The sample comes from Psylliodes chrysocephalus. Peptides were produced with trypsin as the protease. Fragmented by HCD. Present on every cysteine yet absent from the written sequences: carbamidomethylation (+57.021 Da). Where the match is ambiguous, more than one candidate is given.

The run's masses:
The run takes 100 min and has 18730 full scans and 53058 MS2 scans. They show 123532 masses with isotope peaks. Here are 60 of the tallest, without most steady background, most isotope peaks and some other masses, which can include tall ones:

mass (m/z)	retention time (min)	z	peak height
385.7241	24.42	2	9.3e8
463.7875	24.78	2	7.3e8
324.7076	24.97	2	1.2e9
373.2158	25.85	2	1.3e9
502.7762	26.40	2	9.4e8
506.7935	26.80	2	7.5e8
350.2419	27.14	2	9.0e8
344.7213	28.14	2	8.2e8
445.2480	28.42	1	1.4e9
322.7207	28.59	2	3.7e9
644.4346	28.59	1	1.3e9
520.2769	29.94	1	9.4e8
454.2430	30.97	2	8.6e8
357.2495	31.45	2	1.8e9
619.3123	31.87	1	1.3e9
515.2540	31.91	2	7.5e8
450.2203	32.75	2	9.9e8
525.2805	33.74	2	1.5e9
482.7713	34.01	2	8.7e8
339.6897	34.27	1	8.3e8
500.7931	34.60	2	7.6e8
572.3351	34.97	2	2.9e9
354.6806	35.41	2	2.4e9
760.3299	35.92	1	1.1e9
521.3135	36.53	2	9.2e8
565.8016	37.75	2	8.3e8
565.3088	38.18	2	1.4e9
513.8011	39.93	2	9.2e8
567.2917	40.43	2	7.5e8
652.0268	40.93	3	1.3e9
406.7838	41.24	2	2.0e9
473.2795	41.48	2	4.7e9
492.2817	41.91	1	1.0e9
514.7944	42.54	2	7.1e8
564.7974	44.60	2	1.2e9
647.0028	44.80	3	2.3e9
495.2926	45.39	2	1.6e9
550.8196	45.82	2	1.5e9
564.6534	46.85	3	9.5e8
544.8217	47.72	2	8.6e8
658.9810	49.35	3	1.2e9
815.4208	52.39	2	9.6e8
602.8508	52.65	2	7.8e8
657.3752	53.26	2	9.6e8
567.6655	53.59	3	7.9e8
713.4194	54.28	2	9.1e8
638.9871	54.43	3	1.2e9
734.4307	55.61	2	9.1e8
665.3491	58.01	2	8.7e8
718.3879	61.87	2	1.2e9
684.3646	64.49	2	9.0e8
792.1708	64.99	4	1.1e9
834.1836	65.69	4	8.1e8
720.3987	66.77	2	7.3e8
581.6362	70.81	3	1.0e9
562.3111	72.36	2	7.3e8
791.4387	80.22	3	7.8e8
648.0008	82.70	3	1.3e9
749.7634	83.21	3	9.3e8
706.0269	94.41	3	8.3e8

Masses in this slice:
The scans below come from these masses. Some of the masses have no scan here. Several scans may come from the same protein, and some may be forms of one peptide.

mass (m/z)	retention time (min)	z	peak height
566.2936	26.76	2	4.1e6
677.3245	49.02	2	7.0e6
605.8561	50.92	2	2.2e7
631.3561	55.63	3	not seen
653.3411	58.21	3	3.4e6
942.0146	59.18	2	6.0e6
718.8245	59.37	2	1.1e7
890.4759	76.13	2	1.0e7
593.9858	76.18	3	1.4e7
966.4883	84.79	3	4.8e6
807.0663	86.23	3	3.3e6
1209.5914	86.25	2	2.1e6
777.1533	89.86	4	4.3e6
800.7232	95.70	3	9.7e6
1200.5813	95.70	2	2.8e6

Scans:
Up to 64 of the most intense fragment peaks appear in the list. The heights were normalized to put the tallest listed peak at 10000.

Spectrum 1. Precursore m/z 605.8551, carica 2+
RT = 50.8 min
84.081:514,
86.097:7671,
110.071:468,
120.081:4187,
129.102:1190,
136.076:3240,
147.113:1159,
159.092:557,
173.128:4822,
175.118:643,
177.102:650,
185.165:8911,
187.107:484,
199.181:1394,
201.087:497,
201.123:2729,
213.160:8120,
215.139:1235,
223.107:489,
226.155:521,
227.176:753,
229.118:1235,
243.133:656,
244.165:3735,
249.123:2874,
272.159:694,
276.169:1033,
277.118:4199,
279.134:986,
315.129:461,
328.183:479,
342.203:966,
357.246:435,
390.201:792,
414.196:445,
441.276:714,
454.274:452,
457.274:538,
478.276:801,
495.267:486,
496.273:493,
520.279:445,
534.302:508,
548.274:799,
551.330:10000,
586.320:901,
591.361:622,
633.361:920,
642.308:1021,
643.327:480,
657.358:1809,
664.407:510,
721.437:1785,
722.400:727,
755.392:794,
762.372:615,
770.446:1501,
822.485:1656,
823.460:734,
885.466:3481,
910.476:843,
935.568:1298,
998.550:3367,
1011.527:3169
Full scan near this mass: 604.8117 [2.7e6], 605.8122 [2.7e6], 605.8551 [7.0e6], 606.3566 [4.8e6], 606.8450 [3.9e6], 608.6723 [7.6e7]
Peak identities:
- 84.08: K-NH3 immonium
- 86.10: L/I immonium
- 129.10: y1-H2O
- 147.11: y1
- 185.17: a2
- 213.16: b2
- 226.16: y2-H2O
- 244.17: y2
- 315.13: int(AEN)
- 342.20: int(LID)
- 414.20: int(AENV)
- 441.28: b4
- 457.27: y4
- 586.32: y5
- 657.36: y6
- 770.45: y7
- 885.47: y8
- 998.55: y9
Top hit: VLIDLAENVPK
How sure: 99%
Protein: Uncharacterized protein (PSYICH_LOCUS3710, A0A9P0CPN2)

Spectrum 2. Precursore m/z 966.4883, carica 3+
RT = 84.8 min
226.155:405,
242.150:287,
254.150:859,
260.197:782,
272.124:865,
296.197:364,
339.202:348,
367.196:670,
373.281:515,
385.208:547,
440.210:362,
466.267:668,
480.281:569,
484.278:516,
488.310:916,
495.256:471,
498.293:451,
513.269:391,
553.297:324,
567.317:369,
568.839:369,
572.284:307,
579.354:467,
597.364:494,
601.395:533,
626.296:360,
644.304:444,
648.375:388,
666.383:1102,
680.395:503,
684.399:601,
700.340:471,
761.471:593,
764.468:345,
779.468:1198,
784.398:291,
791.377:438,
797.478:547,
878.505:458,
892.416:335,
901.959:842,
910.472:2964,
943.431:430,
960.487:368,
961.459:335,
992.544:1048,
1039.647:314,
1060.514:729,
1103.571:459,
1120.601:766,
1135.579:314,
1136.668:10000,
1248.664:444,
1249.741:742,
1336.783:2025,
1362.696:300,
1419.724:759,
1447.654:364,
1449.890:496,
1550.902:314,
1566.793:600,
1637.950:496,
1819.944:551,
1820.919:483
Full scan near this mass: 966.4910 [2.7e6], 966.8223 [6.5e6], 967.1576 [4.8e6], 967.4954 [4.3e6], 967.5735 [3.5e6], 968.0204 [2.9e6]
Peak identities:
- 254.15: int(VPG)
- 260.20: y2
- 272.12: b3
- 367.20: b4-H2O
- 373.28: y3
- 385.21: b4
- 488.31: y4
- 495.26: b5-H2O
- 513.27: b5
- 572.28: int(PGVFGN)
- 601.40: y5
- 626.30: b6-H2O
- 644.30: b6
- 764.47: y6
- 791.38: b7
- 878.51: y7
- 892.42: b8
- 901.96: y16-NH3++
- 910.47: y16++
- 960.49: p-H2O+++
- 961.46: b9-H2O
- 992.54: y8
- 1060.51: b10-H2O
- 1103.57: y9-NH3
- 1120.60: y9
- 1248.66: y10
- 1362.70: y11
- 1419.72: y12
- 1566.79: y13
- 1819.94: y16
Top hit: EAALQMFTSVPGVFGNQQNNYLDLIK
How sure: 99%
Protein: Uncharacterized protein (PSYICH_LOCUS3710, A0A9P0CPN2)

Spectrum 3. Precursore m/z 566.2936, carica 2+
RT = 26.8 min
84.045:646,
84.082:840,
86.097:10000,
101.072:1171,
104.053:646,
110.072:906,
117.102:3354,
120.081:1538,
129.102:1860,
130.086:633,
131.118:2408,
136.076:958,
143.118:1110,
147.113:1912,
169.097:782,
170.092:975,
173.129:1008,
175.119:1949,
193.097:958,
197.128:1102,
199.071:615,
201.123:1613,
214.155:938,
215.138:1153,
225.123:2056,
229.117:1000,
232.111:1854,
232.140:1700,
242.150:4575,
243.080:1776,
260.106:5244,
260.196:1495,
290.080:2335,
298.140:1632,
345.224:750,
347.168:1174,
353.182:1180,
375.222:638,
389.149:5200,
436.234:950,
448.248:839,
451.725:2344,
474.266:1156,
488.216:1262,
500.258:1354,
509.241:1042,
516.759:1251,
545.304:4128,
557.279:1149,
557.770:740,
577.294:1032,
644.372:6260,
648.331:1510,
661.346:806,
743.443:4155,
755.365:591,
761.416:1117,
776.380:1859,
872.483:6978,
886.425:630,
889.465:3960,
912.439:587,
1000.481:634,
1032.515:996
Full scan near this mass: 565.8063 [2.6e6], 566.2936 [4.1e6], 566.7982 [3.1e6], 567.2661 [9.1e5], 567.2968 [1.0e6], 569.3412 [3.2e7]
Peak identities:
- 84.05: E-H2O immonium
- 175.12: y1
- 232.11: a2
- 260.11: b2
- 345.22: y3
- 389.15: b3
- 474.27: y4
- 488.22: b4
- 516.76: y9++
- 545.30: y5
- 644.37: y6
- 743.44: y7
- 872.48: y8
- 886.43: b8
- 1032.52: y9
Top hit: VCEVVAEVAR
How sure: 99%
Protein: Uncharacterized protein (PSYICH_LOCUS3710, A0A9P0CPN2)

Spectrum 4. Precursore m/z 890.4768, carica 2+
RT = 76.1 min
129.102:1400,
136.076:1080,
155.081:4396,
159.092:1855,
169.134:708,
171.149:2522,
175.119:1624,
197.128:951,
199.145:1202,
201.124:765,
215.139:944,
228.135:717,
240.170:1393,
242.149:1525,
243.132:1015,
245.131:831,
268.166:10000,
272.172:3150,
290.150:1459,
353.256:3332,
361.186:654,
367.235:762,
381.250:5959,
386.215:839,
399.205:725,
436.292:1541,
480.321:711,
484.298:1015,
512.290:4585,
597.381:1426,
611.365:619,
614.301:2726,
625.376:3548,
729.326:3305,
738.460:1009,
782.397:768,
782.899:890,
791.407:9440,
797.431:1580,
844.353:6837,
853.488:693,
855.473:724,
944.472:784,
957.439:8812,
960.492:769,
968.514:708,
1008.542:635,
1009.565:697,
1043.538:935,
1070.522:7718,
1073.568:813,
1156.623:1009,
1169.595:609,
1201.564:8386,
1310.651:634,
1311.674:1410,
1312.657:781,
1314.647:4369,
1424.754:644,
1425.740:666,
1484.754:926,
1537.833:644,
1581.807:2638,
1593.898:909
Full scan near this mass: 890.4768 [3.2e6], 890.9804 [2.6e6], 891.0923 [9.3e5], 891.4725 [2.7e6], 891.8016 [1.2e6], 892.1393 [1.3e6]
Peak identities:
- 155.08: int(PG)
- 169.13: int(VP-CO)
- 171.15: a2
- 175.12: y1
- 197.13: int(VP)
- 199.15: b2
- 245.13: int(LM)
- 268.17: int(PGL)
- 272.17: y2
- 367.24: int(VPGL)
- 381.25: int(PGLL)
- 386.22: y3
- 512.29: int(PGLLM)
- 614.30: y5
- 625.38: int(PGLLML)
- 729.33: y6
- 782.40: y14-H2O++
- 782.90: y14-NH3++
- 791.41: y14++
- 844.35: y7
- 957.44: y8
- 1070.52: y9
- 1201.56: y10
- 1314.65: y11
- 1484.75: y13
- 1581.81: y14
Top hit: VVPGLLMLLDDNNNPR
How sure: 99%
Protein: Uncharacterized protein (PSYICH_LOCUS3710, A0A9P0CPN2)
Probable co-eluting peptide: YELHAVQALSEAWVLYPNNPLSR [z=3] - y7 797.43, y8 960.49, y9 1073.57, b12 1312.66

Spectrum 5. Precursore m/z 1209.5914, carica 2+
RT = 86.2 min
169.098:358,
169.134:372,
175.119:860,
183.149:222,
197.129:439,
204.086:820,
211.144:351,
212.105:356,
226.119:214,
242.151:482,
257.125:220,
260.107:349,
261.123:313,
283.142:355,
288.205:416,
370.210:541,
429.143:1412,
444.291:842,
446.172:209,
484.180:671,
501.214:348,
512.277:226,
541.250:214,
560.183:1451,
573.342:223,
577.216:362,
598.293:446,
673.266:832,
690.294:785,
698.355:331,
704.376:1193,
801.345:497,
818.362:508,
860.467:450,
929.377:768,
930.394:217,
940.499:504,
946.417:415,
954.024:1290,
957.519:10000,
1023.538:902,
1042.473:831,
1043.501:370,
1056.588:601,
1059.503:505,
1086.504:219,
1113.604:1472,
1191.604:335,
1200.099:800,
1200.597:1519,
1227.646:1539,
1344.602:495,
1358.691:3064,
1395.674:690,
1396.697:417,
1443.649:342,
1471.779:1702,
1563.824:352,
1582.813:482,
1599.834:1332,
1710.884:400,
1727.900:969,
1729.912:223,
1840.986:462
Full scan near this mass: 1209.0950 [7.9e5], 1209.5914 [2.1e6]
Peak identities:
- 169.13: int(VP-CO)
- 175.12: y1
- 197.13: int(VP)
- 242.15: int(LQ)
- 257.13: int(QQ)
- 260.11: b2
- 288.21: y2
- 370.21: int(LQQ)
- 429.14: b4-NH3
- 444.29: y4
- 446.17: b4
- 560.18: b5-NH3
- 573.34: y5
- 577.22: b5
- 673.27: b6-NH3
- 690.29: b6
- 704.38: y6
- 818.36: b7
- 860.47: y8
- 929.38: b8-NH3
- 940.50: y9-NH3
- 946.42: b8
- 957.52: y9
- 1042.47: b9-NH3
- 1056.59: y10
- 1059.50: b9
- 1113.60: y11
- 1200.10: p-H2O++
- 1200.60: p-NH3++
- 1227.65: y12
- 1358.69: y13
- 1443.65: b13-NH3
- 1471.78: y14
- 1582.81: y15-NH3
- 1599.83: y15
- 1710.88: y16-NH3
- 1727.90: y16
- 1840.99: y17
Top hit: QMEGMLQQIMNGVPGVMEGVLR at M+1
How sure: 99%
Protein: Uncharacterized protein (PSYICH_LOCUS3710, A0A9P0CPN2)

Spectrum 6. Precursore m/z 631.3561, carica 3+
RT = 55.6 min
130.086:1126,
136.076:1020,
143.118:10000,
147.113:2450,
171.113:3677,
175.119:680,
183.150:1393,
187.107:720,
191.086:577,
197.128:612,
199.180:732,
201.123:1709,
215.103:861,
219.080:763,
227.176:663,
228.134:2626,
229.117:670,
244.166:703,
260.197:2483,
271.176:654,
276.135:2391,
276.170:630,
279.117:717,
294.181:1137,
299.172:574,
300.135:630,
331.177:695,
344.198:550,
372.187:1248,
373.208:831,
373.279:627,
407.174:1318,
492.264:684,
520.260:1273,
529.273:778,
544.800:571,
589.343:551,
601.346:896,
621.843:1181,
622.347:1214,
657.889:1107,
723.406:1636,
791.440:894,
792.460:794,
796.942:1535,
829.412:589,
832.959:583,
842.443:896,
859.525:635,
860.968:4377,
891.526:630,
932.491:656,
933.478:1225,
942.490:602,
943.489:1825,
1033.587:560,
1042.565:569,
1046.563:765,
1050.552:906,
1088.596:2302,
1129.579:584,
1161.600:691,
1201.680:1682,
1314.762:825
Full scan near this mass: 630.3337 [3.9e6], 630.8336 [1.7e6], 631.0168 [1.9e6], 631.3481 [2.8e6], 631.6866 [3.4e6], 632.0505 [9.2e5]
Peak identities:
- 130.09: y1-NH3
- 143.12: a2
- 147.11: y1
- 171.11: b2
- 199.18: int(LI-CO)
- 227.18: int(LI)
- 228.13: b3
- 260.20: y2
- 271.18: a4
- 276.14: int(GAF)
- 279.12: int(FM)
- 299.17: b4
- 373.28: y3
- 407.17: int(GAFM)
- 544.80: y9++
- 601.35: y10++
- 657.89: y11++
- 723.41: y12++
- 796.94: y13++
- 859.53: y7
- 860.97: y15++
- 1088.60: y9
- 1201.68: y10
- 1314.76: y11
Top hit: AVGAFMLINDKETQILK at M+1
How sure: 90%
Protein: Uncharacterized protein (PSYICH_LOCUS3710, A0A9P0CPN2)

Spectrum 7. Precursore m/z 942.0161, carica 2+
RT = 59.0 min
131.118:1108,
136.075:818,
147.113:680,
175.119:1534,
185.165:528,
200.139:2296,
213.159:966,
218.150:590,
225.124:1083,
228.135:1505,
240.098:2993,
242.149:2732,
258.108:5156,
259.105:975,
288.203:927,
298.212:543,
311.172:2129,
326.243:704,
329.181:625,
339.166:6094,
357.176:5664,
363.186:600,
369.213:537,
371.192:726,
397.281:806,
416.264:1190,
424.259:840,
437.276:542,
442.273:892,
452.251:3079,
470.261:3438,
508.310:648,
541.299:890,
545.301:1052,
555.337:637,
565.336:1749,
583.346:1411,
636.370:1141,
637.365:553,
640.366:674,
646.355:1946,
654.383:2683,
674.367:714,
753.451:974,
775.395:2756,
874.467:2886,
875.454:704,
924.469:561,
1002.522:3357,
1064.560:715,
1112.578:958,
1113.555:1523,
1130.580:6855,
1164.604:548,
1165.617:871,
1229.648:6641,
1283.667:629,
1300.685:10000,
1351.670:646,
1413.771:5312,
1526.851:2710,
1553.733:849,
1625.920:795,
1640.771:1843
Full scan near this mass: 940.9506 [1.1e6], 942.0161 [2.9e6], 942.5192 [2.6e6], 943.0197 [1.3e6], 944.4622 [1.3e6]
Peak identities:
- 175.12: y1
- 185.17: int(VL-CO)
- 200.14: int(QV-CO)
- 213.16: int(VL)
- 228.14: int(QV)
- 240.10: b2-H2O
- 242.15: int(QL)
- 258.11: b2
- 288.20: y2
- 298.21: int(LLA)
- 326.24: int(VLL)
- 329.18: a3
- 339.17: b3-H2O
- 357.18: b3
- 371.19: int(EQL)
- 397.28: int(VLLA)
- 416.26: y3
- 452.25: b4-H2O
- 470.26: b4
- 545.30: y4
- 565.34: b5-H2O
- 583.35: b5
- 636.37: b6-H2O
- 646.36: y5
- 654.38: b6
- 753.45: b7
- 775.40: y6
- 874.47: y7
- 1002.52: y8
- 1112.58: y9-H2O
- 1113.56: y9-NH3
- 1130.58: y9
- 1229.65: y10
- 1283.67: y11-NH3
- 1300.69: y11
- 1413.77: y12
- 1526.85: y13
- 1625.92: y14
Top hit: EQVLLAVQQVETEQLR
How sure: 99%
Protein: Uncharacterized protein (PSYICH_LOCUS3710, A0A9P0CPN2)

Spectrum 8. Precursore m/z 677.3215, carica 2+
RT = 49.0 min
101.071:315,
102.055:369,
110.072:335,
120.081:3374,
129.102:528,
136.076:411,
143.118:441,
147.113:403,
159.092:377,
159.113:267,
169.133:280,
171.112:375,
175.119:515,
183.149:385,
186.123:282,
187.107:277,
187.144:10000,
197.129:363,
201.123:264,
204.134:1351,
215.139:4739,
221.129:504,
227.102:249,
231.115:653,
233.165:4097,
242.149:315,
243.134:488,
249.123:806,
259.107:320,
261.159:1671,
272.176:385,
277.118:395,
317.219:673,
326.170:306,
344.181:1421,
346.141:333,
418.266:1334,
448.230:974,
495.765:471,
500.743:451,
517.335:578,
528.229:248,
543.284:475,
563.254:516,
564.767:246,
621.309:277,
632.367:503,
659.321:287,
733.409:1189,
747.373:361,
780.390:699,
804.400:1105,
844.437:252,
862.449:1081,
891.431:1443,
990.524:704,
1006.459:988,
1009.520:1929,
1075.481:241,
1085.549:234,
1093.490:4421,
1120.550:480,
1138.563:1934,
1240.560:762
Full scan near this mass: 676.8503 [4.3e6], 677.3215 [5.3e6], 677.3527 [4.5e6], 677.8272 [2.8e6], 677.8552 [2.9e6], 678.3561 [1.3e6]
Peak identities:
- 120.08: F immonium
- 159.09: W immonium
- 175.12: y1
- 233.17: a2
- 242.15: int(GAL)
- 261.16: b2
- 448.23: y3
- 563.25: y4
- 659.32: y5-NH3
- 747.37: y6
- 804.40: y7
- 891.43: y8
- 1006.46: y9
- 1075.48: y10-H2O
- 1093.49: y10
- 1240.56: y11
Top hit: IFSDSGALDSWR
How sure: 90%
Protein: Uncharacterized protein (PSYICH_LOCUS3710, A0A9P0CPN2)
Probable co-eluting peptide: TLEFETDVTIGK [z=2] - y1 147.11, y2 204.13, b2 215.14, y3 317.22, b3 344.18, y4 418.27, y5 517.34, y7 733.41, y8 862.45, y9 1009.52, y10 1138.56

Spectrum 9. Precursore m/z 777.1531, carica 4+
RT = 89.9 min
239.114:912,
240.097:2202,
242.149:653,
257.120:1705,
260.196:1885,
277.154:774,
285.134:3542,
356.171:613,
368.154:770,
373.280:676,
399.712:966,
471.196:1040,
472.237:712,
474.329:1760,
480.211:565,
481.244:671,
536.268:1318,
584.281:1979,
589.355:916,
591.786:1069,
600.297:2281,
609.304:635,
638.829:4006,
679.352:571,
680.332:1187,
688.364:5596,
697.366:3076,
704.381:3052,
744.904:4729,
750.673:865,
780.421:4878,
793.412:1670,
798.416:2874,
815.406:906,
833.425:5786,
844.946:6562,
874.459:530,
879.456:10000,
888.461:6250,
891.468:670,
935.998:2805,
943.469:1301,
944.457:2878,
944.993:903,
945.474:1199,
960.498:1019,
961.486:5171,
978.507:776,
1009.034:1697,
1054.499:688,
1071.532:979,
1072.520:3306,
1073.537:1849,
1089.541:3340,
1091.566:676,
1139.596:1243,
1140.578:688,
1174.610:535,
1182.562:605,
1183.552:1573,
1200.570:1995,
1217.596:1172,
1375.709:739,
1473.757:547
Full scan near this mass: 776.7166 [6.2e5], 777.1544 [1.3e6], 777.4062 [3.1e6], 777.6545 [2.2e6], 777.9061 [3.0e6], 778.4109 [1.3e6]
Peak identities:
- 242.15: int(IQ)
- 260.20: y2
- 285.13: b2
- 356.17: b3
- 373.28: y3
- 399.71: b7++
- 471.20: b4
- 472.24: y8-H2O++
- 474.33: y4
- 481.24: y8++
- 536.27: y9-H2O++
- 584.28: b5
- 589.36: y5
- 600.30: y10-H2O++
- 609.30: y10++
- 638.83: b11++
- 679.35: b6-H2O
- 688.36: b12++
- 697.37: b6
- 704.38: y6
- 744.90: b13++
- 780.42: b14++
- 798.42: b7
- 815.41: y7-H2O
- 833.43: y7
- 844.95: b15++
- 879.46: b16-H2O++
- 888.46: b16++
- 936.00: b17-H2O++
- 943.47: y8-H2O
- 944.46: y8-NH3
- 944.99: b17++
- 961.49: y8
- 1009.03: b18++
- 1071.53: y9-H2O
- 1072.52: y9-NH3
- 1089.54: y9
- 1139.60: b10
- 1200.57: y10-NH3
- 1217.60: y10
- 1375.71: b12
Top hit: HFADLLTPMLHVIAESIQQQEDDTLLK
How sure: 99%
Protein: Uncharacterized protein (PSYICH_LOCUS3710, A0A9P0CPN2)

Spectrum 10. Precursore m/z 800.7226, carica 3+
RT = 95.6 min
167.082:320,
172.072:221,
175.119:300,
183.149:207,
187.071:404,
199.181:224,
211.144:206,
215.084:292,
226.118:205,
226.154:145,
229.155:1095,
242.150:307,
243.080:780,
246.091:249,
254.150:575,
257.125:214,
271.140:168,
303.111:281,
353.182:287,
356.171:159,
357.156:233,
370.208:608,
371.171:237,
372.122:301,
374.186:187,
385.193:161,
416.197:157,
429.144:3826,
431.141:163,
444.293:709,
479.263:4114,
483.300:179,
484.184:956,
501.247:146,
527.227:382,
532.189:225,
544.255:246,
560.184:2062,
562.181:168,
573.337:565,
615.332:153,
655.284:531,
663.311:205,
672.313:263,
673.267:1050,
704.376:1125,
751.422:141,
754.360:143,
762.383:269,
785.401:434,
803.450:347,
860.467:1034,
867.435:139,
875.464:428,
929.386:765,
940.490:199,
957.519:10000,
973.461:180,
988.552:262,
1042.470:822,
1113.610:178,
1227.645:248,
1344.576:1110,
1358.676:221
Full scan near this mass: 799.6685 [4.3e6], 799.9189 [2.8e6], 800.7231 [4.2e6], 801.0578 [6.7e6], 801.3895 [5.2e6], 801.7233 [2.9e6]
Peak identities:
- 172.07: int(NG)
- 175.12: y1
- 187.07: int(EG)
- 215.08: a2
- 242.15: int(LQ)
- 243.08: b2
- 246.09: int(MN)
- 254.15: int(GVP)
- 257.13: int(QQ)
- 271.14: int(NGV)
- 303.11: int(MNG)
- 370.21: int(LQQ)
- 372.12: b3
- 385.19: int(PGVM)
- 416.20: int(IMNG)
- 429.14: b4
- 444.29: y4
- 479.26: y9++
- 501.25: int(MLQQ)
- 532.19: a5
- 560.18: b5
- 573.34: y5
- 673.27: b6
- 704.38: y6
- 803.45: y7
- 860.47: y8
- 929.39: b8
- 940.49: y9-NH3
- 957.52: y9
- 1042.47: b9
- 1113.61: y11
- 1227.65: y12
- 1344.58: b12
Top hit: (-17.03)-QMEGMLQQIMNGVPGVMEGVLR
How sure: 99%
Protein: Uncharacterized protein (PSYICH_LOCUS3710, A0A9P0CPN2)

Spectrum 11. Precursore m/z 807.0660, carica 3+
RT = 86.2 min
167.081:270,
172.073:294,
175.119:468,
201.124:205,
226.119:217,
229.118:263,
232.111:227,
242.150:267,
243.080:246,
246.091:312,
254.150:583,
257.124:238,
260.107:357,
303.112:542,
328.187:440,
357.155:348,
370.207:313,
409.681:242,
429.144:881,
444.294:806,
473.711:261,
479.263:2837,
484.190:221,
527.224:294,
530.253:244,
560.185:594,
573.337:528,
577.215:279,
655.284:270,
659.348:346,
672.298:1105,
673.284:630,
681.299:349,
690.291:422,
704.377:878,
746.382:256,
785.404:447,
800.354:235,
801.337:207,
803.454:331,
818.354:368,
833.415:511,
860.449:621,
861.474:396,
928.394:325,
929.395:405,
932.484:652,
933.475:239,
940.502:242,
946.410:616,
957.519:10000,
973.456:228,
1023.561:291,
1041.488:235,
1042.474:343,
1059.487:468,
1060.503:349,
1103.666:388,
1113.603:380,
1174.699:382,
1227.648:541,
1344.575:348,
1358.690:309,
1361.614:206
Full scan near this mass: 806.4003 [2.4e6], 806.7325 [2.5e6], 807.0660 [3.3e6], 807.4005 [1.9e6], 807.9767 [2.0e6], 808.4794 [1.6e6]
Peak identities:
- 172.07: int(NG)
- 175.12: y1
- 232.11: a2
- 242.15: int(LQ)
- 243.08: b2-NH3
- 246.09: int(MN)
- 254.15: int(GVP)
- 257.12: int(QQ)
- 260.11: b2
- 303.11: int(MNG)
- 370.21: int(LQQ)
- 429.14: b4-NH3
- 444.29: y4
- 479.26: y9++
- 560.19: b5-NH3
- 573.34: y5
- 577.22: b5
- 690.29: b6
- 704.38: y6
- 800.35: b7-H2O
- 801.34: b7-NH3
- 803.45: y7
- 818.35: b7
- 928.39: b8-H2O
- 929.40: b8-NH3
- 940.50: y9-NH3
- 946.41: b8
- 957.52: y9
- 1041.49: b9-H2O
- 1042.47: b9-NH3
- 1059.49: b9
- 1113.60: y11
- 1227.65: y12
- 1344.58: b12-NH3
- 1358.69: y13
- 1361.61: b12
Top hit: QMEGMLQQIMNGVPGVMEGVLR at M+2
How sure: 99%
Protein: Uncharacterized protein (PSYICH_LOCUS3710, A0A9P0CPN2)

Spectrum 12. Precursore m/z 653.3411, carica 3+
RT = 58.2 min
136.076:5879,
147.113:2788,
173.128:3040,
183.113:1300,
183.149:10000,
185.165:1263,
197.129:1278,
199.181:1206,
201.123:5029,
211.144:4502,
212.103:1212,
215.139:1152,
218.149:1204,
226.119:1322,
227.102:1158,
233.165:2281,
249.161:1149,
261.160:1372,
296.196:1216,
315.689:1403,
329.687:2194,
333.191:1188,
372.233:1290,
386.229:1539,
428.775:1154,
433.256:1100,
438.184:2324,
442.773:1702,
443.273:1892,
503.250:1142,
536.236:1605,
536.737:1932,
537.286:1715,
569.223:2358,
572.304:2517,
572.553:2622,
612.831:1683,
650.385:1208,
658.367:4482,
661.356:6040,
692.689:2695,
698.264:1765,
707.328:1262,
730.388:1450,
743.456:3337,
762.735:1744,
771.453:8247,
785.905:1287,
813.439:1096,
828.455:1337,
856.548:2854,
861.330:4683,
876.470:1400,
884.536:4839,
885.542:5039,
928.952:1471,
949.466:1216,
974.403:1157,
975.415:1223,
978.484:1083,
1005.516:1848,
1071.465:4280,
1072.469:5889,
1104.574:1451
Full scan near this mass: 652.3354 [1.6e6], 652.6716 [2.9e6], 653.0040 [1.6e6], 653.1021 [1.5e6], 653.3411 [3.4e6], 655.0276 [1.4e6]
Peak identities:
- 136.08: Y immonium
- 147.11: y1
- 249.16: a2
- 329.69: b5++
- 386.23: b6++
- 433.26: b3
- 438.18: y3
- 442.77: b7++
- 443.27: b7++ M+1
- 503.25: int(PIYE)
- 536.24: y8++
- 536.74: y8++ M+1
- 569.22: y4
- 658.37: b5
- 698.26: y5
- 743.46: a6
- 771.45: b6
- 861.33: y6
- 884.54: b7
- 885.54: b7 M+1
- 1071.47: y8
- 1072.47: y8 M+1
Top hit: YLRPQLLPIYEMCMK at M+3
How sure: 99%
Protein: Uncharacterized protein (PSYICH_LOCUS3710, A0A9P0CPN2)

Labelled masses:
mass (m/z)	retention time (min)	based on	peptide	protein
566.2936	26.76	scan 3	VCEVVAEVAR	Uncharacterized protein (A0A9P0CPN2)
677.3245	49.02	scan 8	IFSDSGALDSWR	Uncharacterized protein (A0A9P0CPN2)
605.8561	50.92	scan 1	VLIDLAENVPK	Uncharacterized protein (A0A9P0CPN2)
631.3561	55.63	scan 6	AVGAFMLINDKETQILK at M+1	Uncharacterized protein (A0A9P0CPN2)
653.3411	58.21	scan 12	YLRPQLLPIYEMCMK at M+3	Uncharacterized protein (A0A9P0CPN2)
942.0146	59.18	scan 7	EQVLLAVQQVETEQLR	Uncharacterized protein (A0A9P0CPN2)
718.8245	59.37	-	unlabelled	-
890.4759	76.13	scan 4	VVPGLLMLLDDNNNPR	Uncharacterized protein (A0A9P0CPN2)
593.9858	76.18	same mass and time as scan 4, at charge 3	VVPGLLMLLDDNNNPR	Uncharacterized protein (A0A9P0CPN2)
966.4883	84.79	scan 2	EAALQMFTSVPGVFGNQQNNYLDLIK	Uncharacterized protein (A0A9P0CPN2)
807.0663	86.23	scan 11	QMEGMLQQIMNGVPGVMEGVLR at M+2	Uncharacterized protein (A0A9P0CPN2)
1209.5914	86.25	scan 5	QMEGMLQQIMNGVPGVMEGVLR at M+1	Uncharacterized protein (A0A9P0CPN2)
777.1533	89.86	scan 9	HFADLLTPMLHVIAESIQQQEDDTLLK	Uncharacterized protein (A0A9P0CPN2)
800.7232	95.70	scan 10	(-17.03)-QMEGMLQQIMNGVPGVMEGVLR	Uncharacterized protein (A0A9P0CPN2)
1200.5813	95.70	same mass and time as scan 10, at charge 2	(-17.03)-QMEGMLQQIMNGVPGVMEGVLR	Uncharacterized protein (A0A9P0CPN2)

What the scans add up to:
- Scans 1, 2, 3, 4, 5, 6, 7, 8, 9, 10, 11 and 12: 10 peptides of Uncharacterized protein (PSYICH_LOCUS3710, A0A9P0CPN2). These scans cover residues 61-76, 79-88, 119-144, 166-247, 364-385 and 421-436 of its 1079 residues.